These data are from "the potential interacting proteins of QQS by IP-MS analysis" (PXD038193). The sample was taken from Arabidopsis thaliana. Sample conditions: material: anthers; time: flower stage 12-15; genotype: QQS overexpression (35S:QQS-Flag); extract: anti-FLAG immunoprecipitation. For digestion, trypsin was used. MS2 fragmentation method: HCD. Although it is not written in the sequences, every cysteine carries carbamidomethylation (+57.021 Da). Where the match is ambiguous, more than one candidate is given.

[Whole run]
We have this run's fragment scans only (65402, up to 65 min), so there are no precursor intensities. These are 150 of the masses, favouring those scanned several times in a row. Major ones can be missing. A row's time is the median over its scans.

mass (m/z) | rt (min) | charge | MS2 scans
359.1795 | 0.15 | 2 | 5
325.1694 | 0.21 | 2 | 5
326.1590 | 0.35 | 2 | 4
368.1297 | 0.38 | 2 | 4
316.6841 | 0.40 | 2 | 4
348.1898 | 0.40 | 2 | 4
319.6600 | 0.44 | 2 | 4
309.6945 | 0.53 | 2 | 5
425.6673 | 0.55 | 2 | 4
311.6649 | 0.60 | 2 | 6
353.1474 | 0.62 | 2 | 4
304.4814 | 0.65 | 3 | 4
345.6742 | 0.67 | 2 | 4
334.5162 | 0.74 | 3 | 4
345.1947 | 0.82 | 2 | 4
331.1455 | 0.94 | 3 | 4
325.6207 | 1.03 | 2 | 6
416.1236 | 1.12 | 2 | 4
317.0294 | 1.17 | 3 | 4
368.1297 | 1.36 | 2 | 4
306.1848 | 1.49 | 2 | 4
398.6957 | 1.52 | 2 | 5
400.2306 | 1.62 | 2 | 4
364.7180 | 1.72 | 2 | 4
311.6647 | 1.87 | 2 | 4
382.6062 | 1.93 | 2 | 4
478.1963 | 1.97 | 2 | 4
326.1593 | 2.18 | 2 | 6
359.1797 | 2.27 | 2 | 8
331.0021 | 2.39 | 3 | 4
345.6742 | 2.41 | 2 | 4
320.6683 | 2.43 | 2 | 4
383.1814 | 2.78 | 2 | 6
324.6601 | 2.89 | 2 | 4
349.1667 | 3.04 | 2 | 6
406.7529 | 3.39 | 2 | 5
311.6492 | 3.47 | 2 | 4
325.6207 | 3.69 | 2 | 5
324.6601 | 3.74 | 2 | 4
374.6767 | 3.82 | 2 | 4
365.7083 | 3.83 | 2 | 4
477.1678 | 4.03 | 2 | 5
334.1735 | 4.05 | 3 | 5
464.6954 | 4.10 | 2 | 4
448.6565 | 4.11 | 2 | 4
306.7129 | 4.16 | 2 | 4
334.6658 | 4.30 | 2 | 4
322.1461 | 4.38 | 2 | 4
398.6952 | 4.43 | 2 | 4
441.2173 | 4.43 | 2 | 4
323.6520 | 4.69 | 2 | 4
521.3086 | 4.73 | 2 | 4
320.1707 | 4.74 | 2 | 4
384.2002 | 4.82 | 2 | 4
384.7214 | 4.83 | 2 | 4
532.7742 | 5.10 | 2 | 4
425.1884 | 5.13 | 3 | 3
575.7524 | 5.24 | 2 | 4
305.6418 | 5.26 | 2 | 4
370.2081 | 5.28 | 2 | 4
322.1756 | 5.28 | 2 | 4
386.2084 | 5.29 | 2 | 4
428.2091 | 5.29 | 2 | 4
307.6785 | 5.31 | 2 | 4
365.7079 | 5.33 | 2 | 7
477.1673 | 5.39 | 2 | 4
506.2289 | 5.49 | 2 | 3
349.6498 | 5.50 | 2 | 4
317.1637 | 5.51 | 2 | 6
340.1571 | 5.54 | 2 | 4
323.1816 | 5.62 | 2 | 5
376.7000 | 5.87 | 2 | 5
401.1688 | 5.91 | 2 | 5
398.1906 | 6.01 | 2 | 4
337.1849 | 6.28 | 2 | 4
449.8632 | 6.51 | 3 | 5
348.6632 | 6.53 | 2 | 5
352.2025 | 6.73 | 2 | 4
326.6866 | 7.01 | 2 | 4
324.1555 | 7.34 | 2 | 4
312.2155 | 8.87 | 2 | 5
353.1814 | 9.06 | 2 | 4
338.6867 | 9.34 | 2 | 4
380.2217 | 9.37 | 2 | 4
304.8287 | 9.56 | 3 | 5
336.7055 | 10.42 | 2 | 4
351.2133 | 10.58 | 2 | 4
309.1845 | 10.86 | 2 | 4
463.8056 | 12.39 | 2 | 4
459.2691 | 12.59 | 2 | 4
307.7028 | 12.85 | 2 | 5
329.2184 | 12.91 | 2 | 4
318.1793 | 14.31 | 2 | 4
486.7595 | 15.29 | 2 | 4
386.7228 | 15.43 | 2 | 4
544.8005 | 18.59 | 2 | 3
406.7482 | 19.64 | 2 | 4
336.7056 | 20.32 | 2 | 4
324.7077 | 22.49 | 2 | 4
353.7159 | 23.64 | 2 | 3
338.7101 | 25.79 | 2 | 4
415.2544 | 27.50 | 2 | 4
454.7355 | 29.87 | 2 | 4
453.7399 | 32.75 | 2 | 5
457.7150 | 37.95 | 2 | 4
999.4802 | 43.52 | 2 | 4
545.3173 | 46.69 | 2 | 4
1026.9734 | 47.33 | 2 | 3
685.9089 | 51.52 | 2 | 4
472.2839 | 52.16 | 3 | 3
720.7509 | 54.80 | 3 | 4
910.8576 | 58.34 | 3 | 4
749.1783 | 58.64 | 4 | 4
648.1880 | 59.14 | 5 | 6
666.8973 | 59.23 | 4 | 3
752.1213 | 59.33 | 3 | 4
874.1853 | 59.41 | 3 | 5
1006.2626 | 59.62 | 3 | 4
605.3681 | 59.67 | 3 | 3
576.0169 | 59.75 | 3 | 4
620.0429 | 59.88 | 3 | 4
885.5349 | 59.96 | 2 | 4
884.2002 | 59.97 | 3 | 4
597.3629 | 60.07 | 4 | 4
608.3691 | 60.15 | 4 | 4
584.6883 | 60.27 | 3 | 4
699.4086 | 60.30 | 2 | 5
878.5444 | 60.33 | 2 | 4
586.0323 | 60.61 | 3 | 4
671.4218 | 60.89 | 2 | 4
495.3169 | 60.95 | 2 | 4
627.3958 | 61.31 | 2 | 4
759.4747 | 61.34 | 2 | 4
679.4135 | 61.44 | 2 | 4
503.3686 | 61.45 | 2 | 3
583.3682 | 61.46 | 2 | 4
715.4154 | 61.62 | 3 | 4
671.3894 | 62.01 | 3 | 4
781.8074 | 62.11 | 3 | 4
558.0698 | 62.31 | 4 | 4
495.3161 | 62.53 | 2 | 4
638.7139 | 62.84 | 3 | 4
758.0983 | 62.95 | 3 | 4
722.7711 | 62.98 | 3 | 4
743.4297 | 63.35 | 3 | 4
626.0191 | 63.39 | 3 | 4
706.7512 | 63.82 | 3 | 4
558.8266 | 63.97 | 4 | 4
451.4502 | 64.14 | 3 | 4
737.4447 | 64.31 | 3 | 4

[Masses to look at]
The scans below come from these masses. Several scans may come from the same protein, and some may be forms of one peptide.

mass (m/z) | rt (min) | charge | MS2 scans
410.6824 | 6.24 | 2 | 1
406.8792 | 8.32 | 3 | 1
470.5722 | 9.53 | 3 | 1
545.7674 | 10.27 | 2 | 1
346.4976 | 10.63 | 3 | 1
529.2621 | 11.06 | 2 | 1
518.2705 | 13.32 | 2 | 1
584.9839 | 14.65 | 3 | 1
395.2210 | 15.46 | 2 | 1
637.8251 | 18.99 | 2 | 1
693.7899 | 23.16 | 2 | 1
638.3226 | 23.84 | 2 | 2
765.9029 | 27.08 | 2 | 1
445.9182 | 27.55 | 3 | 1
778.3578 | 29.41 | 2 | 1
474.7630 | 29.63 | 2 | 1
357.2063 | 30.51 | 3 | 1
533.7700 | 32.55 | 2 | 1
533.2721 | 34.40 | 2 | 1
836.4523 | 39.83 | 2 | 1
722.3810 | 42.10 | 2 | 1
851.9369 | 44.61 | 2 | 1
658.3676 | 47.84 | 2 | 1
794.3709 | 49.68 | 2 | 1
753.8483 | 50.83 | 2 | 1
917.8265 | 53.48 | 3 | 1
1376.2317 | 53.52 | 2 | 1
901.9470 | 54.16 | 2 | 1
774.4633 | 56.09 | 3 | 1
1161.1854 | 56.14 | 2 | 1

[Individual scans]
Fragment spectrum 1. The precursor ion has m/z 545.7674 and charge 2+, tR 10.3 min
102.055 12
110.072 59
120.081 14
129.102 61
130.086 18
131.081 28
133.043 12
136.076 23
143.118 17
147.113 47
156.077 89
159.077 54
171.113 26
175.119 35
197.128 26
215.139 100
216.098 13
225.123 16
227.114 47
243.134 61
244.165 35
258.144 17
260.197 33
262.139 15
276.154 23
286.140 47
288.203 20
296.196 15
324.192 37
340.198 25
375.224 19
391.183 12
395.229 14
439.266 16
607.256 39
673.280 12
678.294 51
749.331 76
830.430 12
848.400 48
Ion assignments: {"y1 +K": 147.113, "y2 +E": 276.154, "y3 +D": 391.183, "y5 +SE": 607.256, "y6 +A": 678.294, "y7 +A": 749.331, "y8 +V": 848.400, "b2 +EL": 243.134, "y1-H2O": 129.102, "y1-NH3": 130.086, "y2-H2O": 258.144, "b2-H2O": 225.123, "b3-H2O": 324.192, "b4-H2O": 395.229, "a1": 102.055, "a2": 215.139, "int(AS-CO)": 131.081, "int(VA-CO)": 143.118, "int(AS)": 159.077, "int(VA)": 171.113}
First choice: ELVAASEDEK
Confidence: 99%
Lower-ranked matches: none in contention
Protein: Protein disulfide-isomerase like 2-1 (PDIL2-1, O22263)

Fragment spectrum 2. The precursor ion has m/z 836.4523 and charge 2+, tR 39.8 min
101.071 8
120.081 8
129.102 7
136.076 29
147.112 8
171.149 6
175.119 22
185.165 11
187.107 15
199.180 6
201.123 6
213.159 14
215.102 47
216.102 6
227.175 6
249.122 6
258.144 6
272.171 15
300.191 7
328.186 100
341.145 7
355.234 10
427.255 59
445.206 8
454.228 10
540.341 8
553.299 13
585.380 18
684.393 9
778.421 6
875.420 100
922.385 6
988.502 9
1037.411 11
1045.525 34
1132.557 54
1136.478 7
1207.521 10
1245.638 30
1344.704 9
Ion assignments: {"y1 +R": 175.119, "y8": 875.420, "y9 +L": 988.502, "y10 +G": 1045.525, "y11 +S": 1132.557, "y12 +I": 1245.638, "y13 +V": 1344.704, "b2 +DV": 215.102, "b3 +I": 328.186, "b4 +V": 427.255, "b5 +I": 540.341, "b7 +SG": 684.393, "a2": 187.107, "a3": 300.191, "int(VI-CO)": 185.165, "int(IS)": 201.123, "int(VI)": 213.159, "int(ISG)": 258.144}
First choice: DVIVISGLPANTSTER
Confidence: 99%
Lower-ranked matches: none in contention
Protein: Abscisic acid receptor PYR1 (PYR1, O49686)

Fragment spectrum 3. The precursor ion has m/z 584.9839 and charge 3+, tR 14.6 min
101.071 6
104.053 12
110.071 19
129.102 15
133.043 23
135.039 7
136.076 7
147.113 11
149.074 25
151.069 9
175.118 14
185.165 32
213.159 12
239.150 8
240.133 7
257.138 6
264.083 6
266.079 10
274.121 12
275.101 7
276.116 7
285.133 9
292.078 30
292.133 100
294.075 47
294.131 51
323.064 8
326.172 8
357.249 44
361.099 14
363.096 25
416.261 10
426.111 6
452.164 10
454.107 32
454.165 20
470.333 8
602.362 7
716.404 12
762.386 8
Ion assignments: {"y1 +R": 175.118, "y3 +LQ": 416.261, "y5 +SV": 602.362, "y6 +N": 716.404, "b2 +VL": 213.159, "y13-NH3(2+)": 762.386, "a2": 185.165, "Q immonium": 101.071}
First choice: VLQKPNNNENSVLQR
Confidence: 90%
Lower-ranked matches: none in contention
Protein: hypothetical protein (AT9943_LOCUS659, A0A7G2DSW7)

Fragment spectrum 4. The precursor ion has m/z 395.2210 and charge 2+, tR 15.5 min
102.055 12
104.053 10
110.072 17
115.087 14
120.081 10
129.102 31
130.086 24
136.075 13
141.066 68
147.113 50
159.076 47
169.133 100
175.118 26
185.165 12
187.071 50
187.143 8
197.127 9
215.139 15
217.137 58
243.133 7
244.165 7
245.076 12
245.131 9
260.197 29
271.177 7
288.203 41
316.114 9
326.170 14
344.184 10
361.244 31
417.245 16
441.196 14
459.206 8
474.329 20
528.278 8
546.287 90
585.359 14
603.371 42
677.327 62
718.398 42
Ion assignments: {"y1 +K": 147.113, "y2 +L": 260.197, "y3 +T": 361.244, "y4 +L": 474.329, "y5 +E": 603.371, "y6 +D": 718.398, "b2 +AD": 187.071, "b3 +E": 316.114, "y1-H2O": 129.102, "y1-NH3": 130.086, "y5-H2O": 585.359, "a2": 159.076, "int(ELT-H2O)": 326.170, "int(ELT)": 344.184, "int(DELT)": 459.206, "E immonium": 102.055}
First choice: ADELTLK
Confidence: 99%
Lower-ranked matches: none in contention
Protein: Protein disulfide-isomerase like 2-1 (PDIL2-1, O22263)

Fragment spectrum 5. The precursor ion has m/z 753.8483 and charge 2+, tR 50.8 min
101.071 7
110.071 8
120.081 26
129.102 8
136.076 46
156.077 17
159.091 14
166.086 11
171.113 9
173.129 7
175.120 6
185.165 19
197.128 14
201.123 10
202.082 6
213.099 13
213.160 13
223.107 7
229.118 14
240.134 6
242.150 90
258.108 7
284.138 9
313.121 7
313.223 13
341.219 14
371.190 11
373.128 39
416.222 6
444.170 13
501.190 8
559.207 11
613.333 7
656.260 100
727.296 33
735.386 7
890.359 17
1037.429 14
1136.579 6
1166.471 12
Ion assignments: {"y1 +H": 156.077, "y2 +G": 213.099, "y3 +C": 373.128, "y4 +W": 559.207, "y5 +P": 656.260, "y6 +A": 727.296, "y7 +Y": 890.359, "y8 +F": 1037.429, "y9 +E": 1166.471, "b3 +GAL": 242.150, "b4 +V": 341.219, "a2": 101.071, "a4": 313.223, "int(LV-CO)": 185.165, "int(VE-CO)": 201.123, "int(LV)": 213.160, "int(VE)": 229.118, "int(PW)": 284.138, "int(PWC)": 444.170, "int(PWCG)": 501.190, "H immonium": 110.071, "F immonium": 120.081, "Y immonium": 136.076, "W immonium": 159.091}
First choice: GALVEFYAPWCGH
Confidence: 99%
Lower-ranked matches: none in contention
Protein: Protein disulfide-isomerase like 2-1 (PDIL2-1, O22263)

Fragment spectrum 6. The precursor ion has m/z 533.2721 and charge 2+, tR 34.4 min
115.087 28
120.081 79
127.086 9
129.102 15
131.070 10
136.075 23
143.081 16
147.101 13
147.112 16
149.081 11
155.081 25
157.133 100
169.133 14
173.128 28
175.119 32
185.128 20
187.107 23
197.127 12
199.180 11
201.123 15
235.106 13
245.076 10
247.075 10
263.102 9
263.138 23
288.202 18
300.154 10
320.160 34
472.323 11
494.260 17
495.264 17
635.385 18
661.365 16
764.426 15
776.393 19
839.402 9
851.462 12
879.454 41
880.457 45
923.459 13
Ion assignments: {"y1 +K": 147.112, "y5": 661.365, "y6 +D": 776.393, "y7 +F": 923.459, "b2 +AA": 143.081, "y1-H2O": 129.102, "a2": 115.087, "F immonium": 120.081}
First choice: AAFDSWQIK
Confidence: 80%
Lower-ranked matches: none in contention
Protein: Pectin acetylesterase 7 (PAE7, Q940J8) (or a close relative), if the peptide is right

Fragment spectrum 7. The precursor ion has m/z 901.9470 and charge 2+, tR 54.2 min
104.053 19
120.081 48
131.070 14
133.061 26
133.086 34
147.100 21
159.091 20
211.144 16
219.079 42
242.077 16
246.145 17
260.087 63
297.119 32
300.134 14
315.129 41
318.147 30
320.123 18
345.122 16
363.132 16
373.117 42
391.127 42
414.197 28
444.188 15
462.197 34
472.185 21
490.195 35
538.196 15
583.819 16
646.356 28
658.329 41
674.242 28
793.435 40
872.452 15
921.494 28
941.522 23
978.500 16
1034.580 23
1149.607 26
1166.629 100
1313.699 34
Ion assignments: {"y1 +N": 133.061, "y2 +L": 246.145, "y5 +HFQ": 658.329, "y8 +GLL": 941.522, "y10 +PQ": 1166.629, "y10(2+)": 583.819, "y11 +F": 1313.699, "b3 +GDS": 260.087, "b4 +M": 391.127, "b5 +V": 490.195, "y10-NH3": 1149.607, "b3-H2O": 242.077, "b4-H2O": 373.117, "b5-H2O": 472.185, "a4": 363.132, "int(SM)": 219.079, "int(SMV)": 318.147, "M immonium": 104.053, "F immonium": 120.081}
First choice: GDSMVFPQGLLHFQLN
Confidence: 99%
Lower-ranked matches: none in contention
Protein: Germin-like protein subfamily 3 member 3 (GER3, P94072)

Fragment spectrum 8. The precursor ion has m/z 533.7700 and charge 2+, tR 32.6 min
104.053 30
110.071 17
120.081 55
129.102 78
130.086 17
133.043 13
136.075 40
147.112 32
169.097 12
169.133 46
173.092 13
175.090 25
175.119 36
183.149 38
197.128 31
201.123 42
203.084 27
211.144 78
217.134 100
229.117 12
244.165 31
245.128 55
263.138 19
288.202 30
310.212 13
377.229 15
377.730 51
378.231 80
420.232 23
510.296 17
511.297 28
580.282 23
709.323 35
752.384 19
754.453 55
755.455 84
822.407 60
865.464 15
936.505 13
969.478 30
Ion assignments: {"y1 +R": 175.119, "y5": 580.282, "y6 +E": 709.323, "y7 +L": 822.407, "y8 +F": 969.478, "b2 +PF": 245.128, "a2": 217.134, "F immonium": 120.081}
First choice: PFLESFGNR
Confidence: 99%
Lower-ranked matches: none in contention
Protein: hypothetical protein (AT9943_LOCUS659, A0A7G2DSW7)

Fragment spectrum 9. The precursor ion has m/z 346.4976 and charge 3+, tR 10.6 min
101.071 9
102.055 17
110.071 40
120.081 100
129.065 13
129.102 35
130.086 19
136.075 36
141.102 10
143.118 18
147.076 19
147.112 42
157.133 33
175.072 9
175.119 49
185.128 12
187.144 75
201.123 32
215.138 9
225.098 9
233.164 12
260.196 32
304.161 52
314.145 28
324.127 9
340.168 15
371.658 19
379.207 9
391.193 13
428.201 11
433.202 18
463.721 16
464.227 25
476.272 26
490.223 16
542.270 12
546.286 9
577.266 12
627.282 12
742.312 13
Ion assignments: {"y1 +R": 175.119, "y3 +GF": 379.207, "y4 +Y": 542.270, "y5(2+) +H": 340.168, "b2 +SS": 175.072, "a2": 147.076, "H immonium": 110.071, "F immonium": 120.081, "Y immonium": 136.075}
First choice: SSPSHYGFR
Confidence: 99%
Lower-ranked matches: none in contention
Protein: Probable pectate lyase 8 (At3g07010, Q9M8Z8)

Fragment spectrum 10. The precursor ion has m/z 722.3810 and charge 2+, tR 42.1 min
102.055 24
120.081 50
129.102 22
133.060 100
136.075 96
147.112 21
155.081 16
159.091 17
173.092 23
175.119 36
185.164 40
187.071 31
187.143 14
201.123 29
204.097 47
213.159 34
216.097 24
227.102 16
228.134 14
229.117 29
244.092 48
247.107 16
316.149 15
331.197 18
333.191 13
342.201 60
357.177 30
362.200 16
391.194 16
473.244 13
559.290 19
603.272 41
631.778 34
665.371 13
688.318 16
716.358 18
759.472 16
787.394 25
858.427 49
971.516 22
Ion assignments: {"y1 +R": 175.119, "y3 +SE": 391.194, "y5 +PD": 603.272, "y6 +L": 716.358, "y7 +A": 787.394, "y8 +A": 858.427, "y9 +I": 971.516, "b2 +LV": 213.159, "b3 +E": 342.201, "b4 +M": 473.244, "a2": 185.164, "E immonium": 102.055}
First choice: LVEMIAALPDSER
Confidence: 99%
Lower-ranked matches: none in contention
Protein: Elongator complex protein 3 (HAG3, Q93ZR1)

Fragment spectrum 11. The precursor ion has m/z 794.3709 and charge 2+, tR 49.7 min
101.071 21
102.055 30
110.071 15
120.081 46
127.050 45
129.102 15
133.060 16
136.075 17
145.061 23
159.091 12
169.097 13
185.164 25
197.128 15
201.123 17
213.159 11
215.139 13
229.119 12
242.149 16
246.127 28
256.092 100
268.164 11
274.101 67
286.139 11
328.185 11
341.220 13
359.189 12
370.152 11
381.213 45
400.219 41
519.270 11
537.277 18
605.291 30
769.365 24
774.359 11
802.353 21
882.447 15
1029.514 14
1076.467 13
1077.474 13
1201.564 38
Ion assignments: {"y1 +N": 133.060, "y4 +PAV": 400.219, "y5 +H": 537.277, "y7 +TM": 769.365, "y8 +L": 882.447, "y9 +F": 1029.514, "y11 +GD": 1201.564, "b2 +GS": 145.061, "b3 +E": 274.101, "y3-NH3": 286.139, "b2-H2O": 127.050, "b3-H2O": 256.092, "int(PA)": 169.097, "int(LT-H2O)": 197.128, "int(LT)": 215.139, "int(PAV)": 268.164, "int(TMH)": 370.152, "E immonium": 102.055, "H immonium": 110.071, "F immonium": 120.081}
First choice: GSEIGDFLTMHPAVN
Confidence: 90%
Lower-ranked matches: none in contention
Protein: NADP-dependent glyceraldehyde-3-phosphate dehydrogenase (ALDH11A3, Q1WIQ6)

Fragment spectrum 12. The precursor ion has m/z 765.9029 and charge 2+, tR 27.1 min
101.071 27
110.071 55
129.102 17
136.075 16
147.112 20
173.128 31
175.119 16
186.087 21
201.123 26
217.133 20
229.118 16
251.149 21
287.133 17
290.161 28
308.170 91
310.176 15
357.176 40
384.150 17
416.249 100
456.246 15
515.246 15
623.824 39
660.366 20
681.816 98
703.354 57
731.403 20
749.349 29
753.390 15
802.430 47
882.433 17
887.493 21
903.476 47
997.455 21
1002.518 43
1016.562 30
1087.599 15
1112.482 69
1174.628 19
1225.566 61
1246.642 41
Ion assignments: {"y1 +K": 147.112, "y4 +PAT": 416.249, "y8": 802.430, "y9 +T": 903.476, "y10 +L": 1016.562, "y11 +A": 1087.599, "y12 +S": 1174.628, "b2 +ID": 229.118, "b3 +Q": 357.176, "b5 +SA": 515.246, "y1-H2O": 129.102, "a2": 201.123, "int(QSA)": 287.133, "Q immonium": 101.071}
First choice: IDQSALTGESLPATK
Confidence: 99%
Lower-ranked matches: none in contention
Protein: ATPase 6, plasma membrane-type (AHA6, Q9SH76)
Further peaks fit a co-eluting peptide: GLHLDDEYTASVGR [z=2] - y1 175.119, b3 308.170, y7 753.390, y8 882.433, y9 997.455, y10 1112.482, y11 1225.566

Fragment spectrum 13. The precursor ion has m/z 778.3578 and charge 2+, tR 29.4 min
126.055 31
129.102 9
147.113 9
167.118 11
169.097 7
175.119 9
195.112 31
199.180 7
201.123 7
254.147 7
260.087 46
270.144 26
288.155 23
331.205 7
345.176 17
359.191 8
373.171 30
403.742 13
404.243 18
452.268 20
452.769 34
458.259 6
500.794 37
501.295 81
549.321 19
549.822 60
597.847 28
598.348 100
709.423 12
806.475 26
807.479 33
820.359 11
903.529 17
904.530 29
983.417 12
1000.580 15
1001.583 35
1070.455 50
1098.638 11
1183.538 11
Ion assignments: {"y1 +R": 175.119, "y3 +GV": 331.205, "y7": 820.359, "y8 +Y": 983.417, "y9 +S": 1070.455, "y10 +I": 1183.538, "b3 +SGD": 260.087, "b4 +L": 373.171, "a4": 345.176}
First choice: SGDLISYCAEEGVR
Confidence: 99%
Lower-ranked matches: none in contention
Protein: NADP-dependent glyceraldehyde-3-phosphate dehydrogenase (ALDH11A3, Q1WIQ6)
Further peaks fit a co-eluting peptide: SSIAPPPPPPPPVTAK [z=2] - y1 147.113, b3 288.155, b4 359.191, y7 709.423, y8 806.475, y9 903.529, y10 1000.580

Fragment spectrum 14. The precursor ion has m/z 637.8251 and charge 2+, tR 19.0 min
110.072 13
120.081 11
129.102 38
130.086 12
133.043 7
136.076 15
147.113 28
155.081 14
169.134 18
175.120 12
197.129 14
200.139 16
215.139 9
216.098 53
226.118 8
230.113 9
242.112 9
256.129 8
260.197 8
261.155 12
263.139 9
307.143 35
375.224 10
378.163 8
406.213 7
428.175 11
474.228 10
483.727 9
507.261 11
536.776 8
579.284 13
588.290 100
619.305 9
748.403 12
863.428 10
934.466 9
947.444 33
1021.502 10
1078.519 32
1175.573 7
Ion assignments: {"y1 +K": 147.113, "y2 +C": 307.143, "y3 +V": 406.213, "y4 +T": 507.261, "y6 +LQ": 748.403, "y7 +D": 863.428, "y8 +A": 934.466, "y9 +S": 1021.502, "y10 +G": 1078.519, "y11 +P": 1175.573, "y11(2+)": 588.290, "b2 +VP": 197.129, "y1-H2O": 129.102, "y1-NH3": 130.086, "y11-H2O(2+)": 579.284, "a2": 169.134, "int(PG)": 155.081, "int(GSA)": 216.098, "int(QT)": 230.113, "int(PGS)": 242.112, "int(PGSAD)": 428.175, "C(cam) immonium": 133.043}
First choice: VPGSADLQTVCK
Confidence: 99%
Lower-ranked matches: none in contention
Protein: Nuclear pore complex protein NUP155 (NUP155, F4HXV6)

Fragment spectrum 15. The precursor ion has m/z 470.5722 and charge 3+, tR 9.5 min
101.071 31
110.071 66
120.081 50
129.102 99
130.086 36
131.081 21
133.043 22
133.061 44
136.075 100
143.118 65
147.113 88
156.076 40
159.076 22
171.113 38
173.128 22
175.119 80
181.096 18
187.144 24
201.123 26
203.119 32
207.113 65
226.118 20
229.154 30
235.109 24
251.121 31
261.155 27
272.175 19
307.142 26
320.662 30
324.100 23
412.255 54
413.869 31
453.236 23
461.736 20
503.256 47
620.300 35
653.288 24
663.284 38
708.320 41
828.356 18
Ion assignments: {"y1 +K": 147.113, "y2 +N": 261.155, "y2(2+)": 131.081, "y12(2+)": 620.300, "y12(3+)": 413.869, "b2 +VA": 171.113, "y1-H2O": 129.102, "y1-NH3": 130.086, "a2": 143.118, "int(APG)": 226.118, "H immonium": 110.071}
First choice: VAPGSHATEDALNK
Confidence: 60%
Lower-ranked matches: none in contention
Protein: Protein AE7 (AE7, Q9C9G6), if the peptide is right

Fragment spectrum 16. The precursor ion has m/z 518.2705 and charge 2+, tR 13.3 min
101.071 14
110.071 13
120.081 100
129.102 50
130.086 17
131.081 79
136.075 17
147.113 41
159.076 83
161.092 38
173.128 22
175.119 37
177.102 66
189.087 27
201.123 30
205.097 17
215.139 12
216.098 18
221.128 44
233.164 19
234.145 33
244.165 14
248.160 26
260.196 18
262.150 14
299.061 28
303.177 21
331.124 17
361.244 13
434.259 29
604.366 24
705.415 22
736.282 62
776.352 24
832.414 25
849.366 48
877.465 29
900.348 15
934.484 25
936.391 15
Ion assignments: {"y1 +K": 147.113, "y2 +S": 234.145, "y4 +SI": 434.259, "y6 +GI": 604.366, "y7 +T": 705.415, "y9 +GD": 877.465, "y10 +G": 934.484, "b2 +TG": 159.076, "b3 +G": 216.098, "b4 +D": 331.124, "y1-H2O": 129.102, "y1-NH3": 130.086, "a2": 131.081}
First choice: TGGDTGISISK
Confidence: 99%
Lower-ranked matches: none in contention
Protein: NADP-dependent glyceraldehyde-3-phosphate dehydrogenase (ALDH11A3, Q1WIQ6)

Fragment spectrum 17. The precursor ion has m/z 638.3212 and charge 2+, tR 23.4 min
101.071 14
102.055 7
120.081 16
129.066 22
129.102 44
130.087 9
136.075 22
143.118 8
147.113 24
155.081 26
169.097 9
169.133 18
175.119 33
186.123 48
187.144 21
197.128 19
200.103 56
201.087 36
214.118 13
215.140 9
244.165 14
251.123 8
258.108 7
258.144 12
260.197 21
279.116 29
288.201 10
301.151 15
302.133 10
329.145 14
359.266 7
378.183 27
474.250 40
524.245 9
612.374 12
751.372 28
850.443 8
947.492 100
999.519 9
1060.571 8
Ion assignments: {"y1 +R": 175.119, "y4 +AYD": 524.245, "y6 +LN": 751.372, "y7 +V": 850.443, "y8 +P": 947.492, "y8(2+)": 474.250, "b2 +GA": 129.066, "b3 +A": 200.103, "b4 +E": 329.145, "a2": 101.071, "a4": 301.151, "int(PV-CO)": 169.133, "int(PV)": 197.128, "int(AE)": 201.087, "E immonium": 102.055, "Y immonium": 136.075}
First choice: GAAEPVLNAYDR
Confidence: 99%
Lower-ranked matches: none in contention
Protein: Nuclear pore complex protein NUP155 (NUP155, F4HXV6)

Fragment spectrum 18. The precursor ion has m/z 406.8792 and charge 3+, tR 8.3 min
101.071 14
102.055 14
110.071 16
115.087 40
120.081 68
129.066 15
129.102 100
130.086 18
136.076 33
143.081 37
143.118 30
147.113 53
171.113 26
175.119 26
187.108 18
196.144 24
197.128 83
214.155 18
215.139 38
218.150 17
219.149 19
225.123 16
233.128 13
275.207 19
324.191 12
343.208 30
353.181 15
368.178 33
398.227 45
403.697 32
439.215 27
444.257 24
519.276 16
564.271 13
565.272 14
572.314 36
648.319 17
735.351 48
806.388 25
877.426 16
Against scan 1, the neutral mass is about 128.10 Da heavier. The peaks in common include that scan's y1. Shifted by that mass: that scan's y3 to 519.276 (y4 here), y5 to 735.351 (y6 here), y6 to 806.388 (y7 here), y7 to 877.426 (y8 here).
Ion assignments: {"y1 +K": 147.113, "y2 +K": 275.207, "y4 +DE": 519.276, "y5 +E": 648.319, "y6 +S": 735.351, "y6(2+)": 368.178, "y7 +A": 806.388, "y7(2+)": 403.697, "y8 +A": 877.426, "y8(2+)": 439.215, "y1-H2O": 129.102, "y1-NH3": 130.086, "b2-H2O": 225.123, "b3-H2O": 324.191, "a1": 102.055, "a2": 215.139}
First choice: ELVAASEDEKK
Confidence: 99%
Lower-ranked matches: none in contention
Protein: Protein disulfide-isomerase like 2-1 (PDIL2-1, O22263)

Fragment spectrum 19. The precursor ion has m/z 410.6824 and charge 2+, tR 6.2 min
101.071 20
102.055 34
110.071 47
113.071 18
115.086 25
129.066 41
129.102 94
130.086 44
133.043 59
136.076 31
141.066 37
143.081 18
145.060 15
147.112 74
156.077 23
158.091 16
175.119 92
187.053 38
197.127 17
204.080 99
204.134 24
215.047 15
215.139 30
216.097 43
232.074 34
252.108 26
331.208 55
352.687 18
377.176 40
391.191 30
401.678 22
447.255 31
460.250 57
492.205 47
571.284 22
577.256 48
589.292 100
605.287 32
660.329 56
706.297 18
Ion assignments: {"y1 +R": 175.119, "y3 +GV": 331.208, "y4 +E": 460.250, "y5 +E": 589.292, "y6 +A": 660.329, "b2 +CA": 232.074, "y1-NH3": 158.091, "y5-H2O": 571.284, "a1": 133.043, "a2": 204.080, "prec-H2O(2+)": 401.678, "E immonium": 102.055}
First choice: CAEEGVR
Confidence: 98%
Lower-ranked matches: none in contention
Protein: NADP-dependent glyceraldehyde-3-phosphate dehydrogenase (ALDH11A3, Q1WIQ6)

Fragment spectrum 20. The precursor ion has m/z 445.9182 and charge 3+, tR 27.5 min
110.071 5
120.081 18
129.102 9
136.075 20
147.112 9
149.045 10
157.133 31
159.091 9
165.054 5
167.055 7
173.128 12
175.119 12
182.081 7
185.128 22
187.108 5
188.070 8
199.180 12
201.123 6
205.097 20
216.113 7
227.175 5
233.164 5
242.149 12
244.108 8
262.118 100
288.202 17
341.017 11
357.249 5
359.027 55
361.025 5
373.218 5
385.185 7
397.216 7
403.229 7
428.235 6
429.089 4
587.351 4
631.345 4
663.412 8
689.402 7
Ion assignments: {"y1 +R": 175.119, "y2 +L": 288.202, "y3 +D": 403.229, "y5 +AI": 587.351, "b2 +QI": 242.149, "H immonium": 110.071}
First choice: QIHEAVAAIDLR
Confidence: 85%
Lower-ranked matches: VGHDNLIGEIIR, 5%
Protein: BRISC and BRCA1-A complex member 2 (MDH9.17, Q5XF81)

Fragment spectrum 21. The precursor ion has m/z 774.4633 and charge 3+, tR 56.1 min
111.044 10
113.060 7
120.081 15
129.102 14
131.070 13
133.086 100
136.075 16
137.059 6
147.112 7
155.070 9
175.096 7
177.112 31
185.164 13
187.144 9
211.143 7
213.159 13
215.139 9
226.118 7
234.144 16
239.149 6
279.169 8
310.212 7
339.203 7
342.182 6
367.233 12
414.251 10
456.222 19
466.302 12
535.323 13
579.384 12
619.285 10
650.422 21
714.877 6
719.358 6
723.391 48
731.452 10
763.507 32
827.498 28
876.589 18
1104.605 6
Ion assignments: {"y1 +K": 147.112, "y2 +S": 234.144, "y8": 827.498, "y8(2+)": 414.251, "y10 +NY": 1104.605, "y13(2+) +PPF": 723.391, "b2 +IP": 211.143, "b6": 579.384, "b8 +LA": 763.507, "b9 +I": 876.589, "y1-H2O": 129.102, "y13-NH3(2+)": 714.877, "int(PPF)": 342.182, "int(PLGV)": 367.233, "int(PPFN)": 456.222, "int(PLGVV)": 466.302, "int(PPFNY)": 619.285, "F immonium": 120.081, "Y immonium": 136.075}
First choice: IPLGVVLAIPPFNYPVNLAVSK
Confidence: 90%
Lower-ranked matches: none in contention
Protein: NADP-dependent glyceraldehyde-3-phosphate dehydrogenase (ALDH11A3, Q1WIQ6)

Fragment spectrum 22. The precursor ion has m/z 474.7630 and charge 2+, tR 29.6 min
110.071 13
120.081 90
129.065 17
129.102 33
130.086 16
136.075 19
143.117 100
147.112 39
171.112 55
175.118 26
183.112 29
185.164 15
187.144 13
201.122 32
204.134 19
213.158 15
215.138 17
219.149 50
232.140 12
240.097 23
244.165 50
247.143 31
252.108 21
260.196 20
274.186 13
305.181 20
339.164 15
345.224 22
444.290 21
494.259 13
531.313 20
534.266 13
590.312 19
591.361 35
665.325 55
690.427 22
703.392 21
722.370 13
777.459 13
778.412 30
Ion assignments: {"y1 +K": 147.112, "y2 +G": 204.134, "y3 +T": 305.181, "y6 +SCI": 665.325, "y7 +I": 778.412, "b2 +GL": 171.112, "y1-H2O": 129.102, "y1-NH3": 130.086, "y4-NH3(2+)": 201.122, "a2": 143.117}
First choice: GLISCITGK
Confidence: 99%
Lower-ranked matches: none in contention
Protein: NADP-dependent glyceraldehyde-3-phosphate dehydrogenase (ALDH11A3, Q1WIQ6)

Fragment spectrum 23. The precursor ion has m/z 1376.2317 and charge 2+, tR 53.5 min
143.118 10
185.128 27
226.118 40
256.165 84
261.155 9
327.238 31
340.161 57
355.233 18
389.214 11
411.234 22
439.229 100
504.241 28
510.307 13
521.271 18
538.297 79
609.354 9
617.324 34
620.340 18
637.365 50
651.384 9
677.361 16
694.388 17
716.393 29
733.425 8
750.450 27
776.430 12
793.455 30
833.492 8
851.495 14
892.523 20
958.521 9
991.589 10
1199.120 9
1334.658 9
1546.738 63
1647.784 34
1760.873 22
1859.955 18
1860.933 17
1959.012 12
Ion assignments: {"y2 +NK": 261.155, "y3 +Q": 389.214, "y4 +D": 504.241, "y5 +L": 617.324, "y6 +V": 716.393, "y8 +EI": 958.521, "y11 +NFD": 1334.658, "y13 +PD": 1546.738, "y14 +T": 1647.784, "y15 +L": 1760.873, "y17 +VV": 1959.012, "y21(2+)": 1199.120, "b2 +LA": 185.128, "b3 +A": 256.165, "b4 +V": 355.233, "b7 +PQN": 694.388, "b8 +V": 793.455, "b9 +V": 892.523, "b10 +V": 991.589, "b7-NH3": 677.361, "b8-NH3": 776.430, "a4": 327.238, "int(PQ)": 226.118, "int(PQN)": 340.161, "int(VPQN)": 439.229, "int(PQNVV)": 538.297, "int(PQNVVV)": 637.365}
First choice: LAAVPQNVVVLTPDNFDEIVLDQNK
Confidence: 99%
Lower-ranked matches: none in contention
Protein: Protein disulfide-isomerase like 2-1 (PDIL2-1, O22263)

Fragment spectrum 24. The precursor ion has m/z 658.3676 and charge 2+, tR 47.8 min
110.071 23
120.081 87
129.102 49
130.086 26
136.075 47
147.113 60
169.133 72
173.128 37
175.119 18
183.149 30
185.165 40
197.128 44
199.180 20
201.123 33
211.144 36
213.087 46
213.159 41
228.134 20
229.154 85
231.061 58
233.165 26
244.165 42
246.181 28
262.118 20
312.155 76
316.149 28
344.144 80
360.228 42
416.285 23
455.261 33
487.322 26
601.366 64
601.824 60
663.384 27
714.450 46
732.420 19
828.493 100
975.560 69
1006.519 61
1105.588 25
Ion assignments: {"y1 +K": 147.113, "y5": 663.384, "y8 +DEV": 1006.519, "y9 +V": 1105.588, "y10(2+) +P": 601.824, "b2 +IP": 211.144, "y1-H2O": 129.102, "y1-NH3": 130.086, "a2": 183.149, "int(PVD)": 312.155, "int(VDE)": 344.144, "F immonium": 120.081}
First choice: IPVDEVFQQLK
Confidence: 99%
Lower-ranked matches: none in contention
Protein: ATPase 6, plasma membrane-type (AHA6, Q9SH76)

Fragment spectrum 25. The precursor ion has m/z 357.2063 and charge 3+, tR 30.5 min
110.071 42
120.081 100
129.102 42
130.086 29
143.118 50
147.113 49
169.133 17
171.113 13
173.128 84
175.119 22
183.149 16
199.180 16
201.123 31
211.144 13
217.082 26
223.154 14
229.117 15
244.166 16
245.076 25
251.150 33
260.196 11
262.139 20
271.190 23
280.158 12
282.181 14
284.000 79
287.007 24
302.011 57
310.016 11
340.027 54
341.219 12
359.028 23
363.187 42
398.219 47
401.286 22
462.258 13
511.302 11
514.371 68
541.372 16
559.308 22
Ion assignments: {"y1 +K": 147.113, "y2 +D": 262.139, "y3 +T": 363.187, "y4 +V": 462.258, "y5 +P": 559.308, "y5(2+)": 280.158, "b3 +FLH": 398.219, "b4 +L": 511.302, "y1-H2O": 129.102, "y1-NH3": 130.086, "H immonium": 110.071, "F immonium": 120.081}
First choice: FLHLPVTDK
Confidence: 99%
Lower-ranked matches: none in contention
Protein: CBS domain-containing protein CBSCBSPB1 (CBSCBSPB1, Q9FMV3)

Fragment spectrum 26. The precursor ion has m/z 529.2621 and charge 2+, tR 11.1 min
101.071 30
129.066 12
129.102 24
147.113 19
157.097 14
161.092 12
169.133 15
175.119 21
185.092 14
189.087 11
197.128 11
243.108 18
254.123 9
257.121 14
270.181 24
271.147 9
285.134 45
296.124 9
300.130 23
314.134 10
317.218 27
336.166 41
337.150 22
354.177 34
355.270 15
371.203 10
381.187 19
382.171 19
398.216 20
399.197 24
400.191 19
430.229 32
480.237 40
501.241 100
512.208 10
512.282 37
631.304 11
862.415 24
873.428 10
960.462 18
Ion assignments: {"y1 +R": 175.119, "y5": 631.304, "y7 +EL": 873.428, "y8 +S": 960.462, "b2 +PS": 185.092, "b3 +E": 314.134, "y4-NH3(2+)": 257.121, "b3-H2O": 296.124, "a2": 157.097}
First choice: PSELTPEER
Confidence: 90%
Lower-ranked matches: none in contention
Protein: Abscisic acid receptor PYR1 (PYR1, O49686)

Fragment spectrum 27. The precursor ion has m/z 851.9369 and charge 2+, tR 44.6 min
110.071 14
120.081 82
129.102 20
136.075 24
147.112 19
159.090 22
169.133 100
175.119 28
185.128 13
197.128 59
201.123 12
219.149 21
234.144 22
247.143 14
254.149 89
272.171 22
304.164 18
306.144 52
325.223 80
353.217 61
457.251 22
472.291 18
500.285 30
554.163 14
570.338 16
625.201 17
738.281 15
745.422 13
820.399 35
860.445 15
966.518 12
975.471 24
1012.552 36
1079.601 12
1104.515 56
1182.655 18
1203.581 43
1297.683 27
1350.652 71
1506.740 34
Ion assignments: {"y1 +R": 175.119, "y6": 745.422, "y7 +D": 860.445, "y8 +D": 975.471, "y9 +E": 1104.515, "y10 +V": 1203.581, "y11 +F": 1350.652, "y13 +GV": 1506.740, "b2 +PV": 197.128, "b3 +G": 254.149, "b4 +V": 353.217, "b5 +F": 500.285, "a2": 169.133, "a4": 325.223, "a5": 472.291, "int(VF-CO)": 219.149, "int(VF)": 247.143, "int(GVF)": 304.164, "F immonium": 120.081}
First choice: PVGVFVEDDENTILR
Confidence: 99%
Lower-ranked matches: none in contention
Protein: N-(5'-phosphoribosyl)anthranilate isomerase 1, chloroplastic (PAI1, Q42440) (or a close relative)

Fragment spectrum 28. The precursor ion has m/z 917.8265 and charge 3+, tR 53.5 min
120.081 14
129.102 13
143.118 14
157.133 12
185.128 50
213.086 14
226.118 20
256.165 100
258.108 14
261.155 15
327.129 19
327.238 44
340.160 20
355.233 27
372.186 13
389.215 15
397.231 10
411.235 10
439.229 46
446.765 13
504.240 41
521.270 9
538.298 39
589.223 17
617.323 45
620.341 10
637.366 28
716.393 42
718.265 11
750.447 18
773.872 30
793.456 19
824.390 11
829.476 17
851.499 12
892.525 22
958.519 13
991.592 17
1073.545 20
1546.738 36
The same neutral mass as scan 23, in a different charge state and at about the same time. The peaks in common include that scan's b10, y2, y3, y4, y5, y6, y8 and y13.
Ion assignments: {"y2 +NK": 261.155, "y3 +Q": 389.215, "y4 +D": 504.240, "y5 +L": 617.323, "y6 +V": 716.393, "y7 +I": 829.476, "y8 +E": 958.519, "y9 +D": 1073.545, "y13": 1546.738, "y13(2+)": 773.872, "y14(2+) +T": 824.390, "b2 +LA": 185.128, "b3 +A": 256.165, "b4 +V": 355.233, "b8": 793.456, "b9 +V": 892.525, "b10 +V": 991.592, "y1-H2O": 129.102, "y3-NH3": 372.186, "a2": 157.133, "a4": 327.238, "int(PD)": 213.086, "int(PQ)": 226.118, "int(PDN)": 327.129, "int(PQN)": 340.160, "int(VPQN)": 439.229, "int(PQNVV)": 538.298, "int(PDNFD)": 589.223, "int(PQNVVV)": 637.366, "int(PDNFDE)": 718.265, "F immonium": 120.081}
First choice: LAAVPQNVVVLTPDNFDEIVLDQNK
Confidence: 99%
Lower-ranked matches: none in contention
Protein: Protein disulfide-isomerase like 2-1 (PDIL2-1, O22263)

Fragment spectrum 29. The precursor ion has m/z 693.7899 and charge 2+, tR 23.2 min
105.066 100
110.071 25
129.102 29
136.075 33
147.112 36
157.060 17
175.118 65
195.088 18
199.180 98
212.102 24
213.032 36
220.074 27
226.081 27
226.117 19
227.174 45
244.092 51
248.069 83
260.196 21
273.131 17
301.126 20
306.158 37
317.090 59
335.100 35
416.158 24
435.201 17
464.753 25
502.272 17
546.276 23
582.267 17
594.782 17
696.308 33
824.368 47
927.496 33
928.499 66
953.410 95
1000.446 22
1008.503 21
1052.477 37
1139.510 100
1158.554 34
Ion assignments: {"y1 +R": 175.118, "y2 +M": 306.158, "y3 +E": 435.201, "y4 +F": 582.267, "y5 +N": 696.308, "y6 +Q": 824.368, "y7 +E": 953.410, "y8 +V": 1052.477, "y9 +S": 1139.510, "b2 +SC": 248.069, "b3 +S": 335.100, "b3-H2O": 317.090, "b4-H2O": 416.158, "a2": 220.074}
First choice: SCSVEQNFEMR
Confidence: 99%
Lower-ranked matches: none in contention
Protein: Abscisic acid receptor PYR1 (PYR1, O49686)

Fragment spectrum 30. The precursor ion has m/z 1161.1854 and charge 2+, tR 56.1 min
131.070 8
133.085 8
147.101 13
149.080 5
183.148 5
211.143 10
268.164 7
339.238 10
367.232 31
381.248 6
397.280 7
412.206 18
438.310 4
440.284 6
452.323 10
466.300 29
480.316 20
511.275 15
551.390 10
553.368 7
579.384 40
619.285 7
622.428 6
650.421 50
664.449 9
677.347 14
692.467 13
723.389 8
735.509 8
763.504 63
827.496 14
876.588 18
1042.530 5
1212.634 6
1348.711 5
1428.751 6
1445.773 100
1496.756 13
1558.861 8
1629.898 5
The same neutral mass as scan 21, at another charge and at about the same time. The peaks in common include scan 21's b2, b6, b8, b9, y8 and y13(2+).
Ion assignments: {"y8": 827.496, "y12": 1348.711, "y13 +P": 1445.773, "y13(2+)": 723.389, "y14 +I": 1558.861, "y15 +A": 1629.898, "b2 +IP": 211.143, "b4 +LG": 381.248, "b5 +V": 480.316, "b6 +V": 579.384, "b7 +L": 692.467, "b8 +A": 763.504, "b9 +I": 876.588, "y13-NH3": 1428.751, "a2": 183.148, "a5": 452.323, "a6": 551.390, "a8": 735.509, "int(PLG)": 268.164, "int(PLGV)": 367.232, "int(VLAI)": 397.280, "int(PLGVV)": 466.300, "int(PPFNY)": 619.285}
First choice: IPLGVVLAIPPFNYPVNLAVSK
Confidence: 90%
Lower-ranked matches: none in contention
Protein: NADP-dependent glyceraldehyde-3-phosphate dehydrogenase (ALDH11A3, Q1WIQ6)

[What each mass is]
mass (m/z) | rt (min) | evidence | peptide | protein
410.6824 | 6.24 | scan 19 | CAEEGVR | ALDH11A3
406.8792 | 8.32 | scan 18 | ELVAASEDEKK | PDIL2-1
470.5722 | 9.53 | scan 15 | VAPGSHATEDALNK (uncertain) | AE7, if the peptide is right
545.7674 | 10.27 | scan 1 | ELVAASEDEK | PDIL2-1
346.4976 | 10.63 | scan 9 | SSPSHYGFR | At3g07010
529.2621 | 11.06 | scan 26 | PSELTPEER | PYR1
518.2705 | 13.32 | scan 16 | TGGDTGISISK | ALDH11A3
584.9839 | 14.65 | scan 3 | VLQKPNNNENSVLQR | hypothetical protein (A0A7G2DSW7)
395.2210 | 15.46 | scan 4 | ADELTLK | PDIL2-1
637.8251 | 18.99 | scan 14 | VPGSADLQTVCK | NUP155
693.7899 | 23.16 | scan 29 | SCSVEQNFEMR | PYR1
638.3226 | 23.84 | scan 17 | GAAEPVLNAYDR | NUP155
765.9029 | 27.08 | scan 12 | IDQSALTGESLPATK | AHA6
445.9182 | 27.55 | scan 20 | QIHEAVAAIDLR | MDH9.17
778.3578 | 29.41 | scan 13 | SGDLISYCAEEGVR | ALDH11A3
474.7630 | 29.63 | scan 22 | GLISCITGK | ALDH11A3
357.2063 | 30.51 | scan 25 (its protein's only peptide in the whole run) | FLHLPVTDK | CBSCBSPB1 (rests on one peptide)
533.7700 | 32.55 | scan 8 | PFLESFGNR | hypothetical protein (A0A7G2DSW7)
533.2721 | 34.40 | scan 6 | AAFDSWQIK (uncertain) | PAE7 (or a close relative), if the peptide is right
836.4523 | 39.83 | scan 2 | DVIVISGLPANTSTER | PYR1
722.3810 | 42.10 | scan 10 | LVEMIAALPDSER | HAG3
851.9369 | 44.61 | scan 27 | PVGVFVEDDENTILR | PAI1 (or a close relative)
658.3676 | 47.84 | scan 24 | IPVDEVFQQLK | AHA6
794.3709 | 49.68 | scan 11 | GSEIGDFLTMHPAVN | ALDH11A3
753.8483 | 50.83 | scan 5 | GALVEFYAPWCGH | PDIL2-1
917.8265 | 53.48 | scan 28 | LAAVPQNVVVLTPDNFDEIVLDQNK | PDIL2-1
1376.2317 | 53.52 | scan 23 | LAAVPQNVVVLTPDNFDEIVLDQNK | PDIL2-1
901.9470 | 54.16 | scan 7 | GDSMVFPQGLLHFQLN | GER3
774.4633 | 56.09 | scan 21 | IPLGVVLAIPPFNYPVNLAVSK | ALDH11A3
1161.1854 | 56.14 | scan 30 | IPLGVVLAIPPFNYPVNLAVSK | ALDH11A3

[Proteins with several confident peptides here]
- Scans 1, 4, 5, 18, 23 and 28: 5 peptides of Protein disulfide-isomerase like 2-1 (PDIL2-1, O22263). These scans cover residues 42-54, 136-160, 275-285 and 344-350 of its 361 residues.
- Scans 2, 26 and 29: 3 peptides of Abscisic acid receptor PYR1 (PYR1, O49686). These scans cover residues 2-10, 64-74 and 80-95 of its 191 residues.
- Scans 3 and 8: 2 peptides of hypothetical protein (AT9943_LOCUS659, A0A7G2DSW7). These scans cover residues 574-582 and 610-624 of its 686 residues.
- Scans 11, 13, 16, 19, 21, 22 and 30: 6 peptides of NADP-dependent glyceraldehyde-3-phosphate dehydrogenase (ALDH11A3, Q1WIQ6). These scans cover residues 117-130, 157-178, 216-239 and 244-254 of its 496 residues.
- Scans 12 and 24: 2 peptides of ATPase 6, plasma membrane-type (AHA6, Q9SH76). These scans cover residues 20-30 and 179-193 of its 949 residues.
- Scans 14 and 17: 2 peptides of Nuclear pore complex protein NUP155 (NUP155, F4HXV6). These scans cover residues 920-931 and 1344-1355 of its 1464 residues.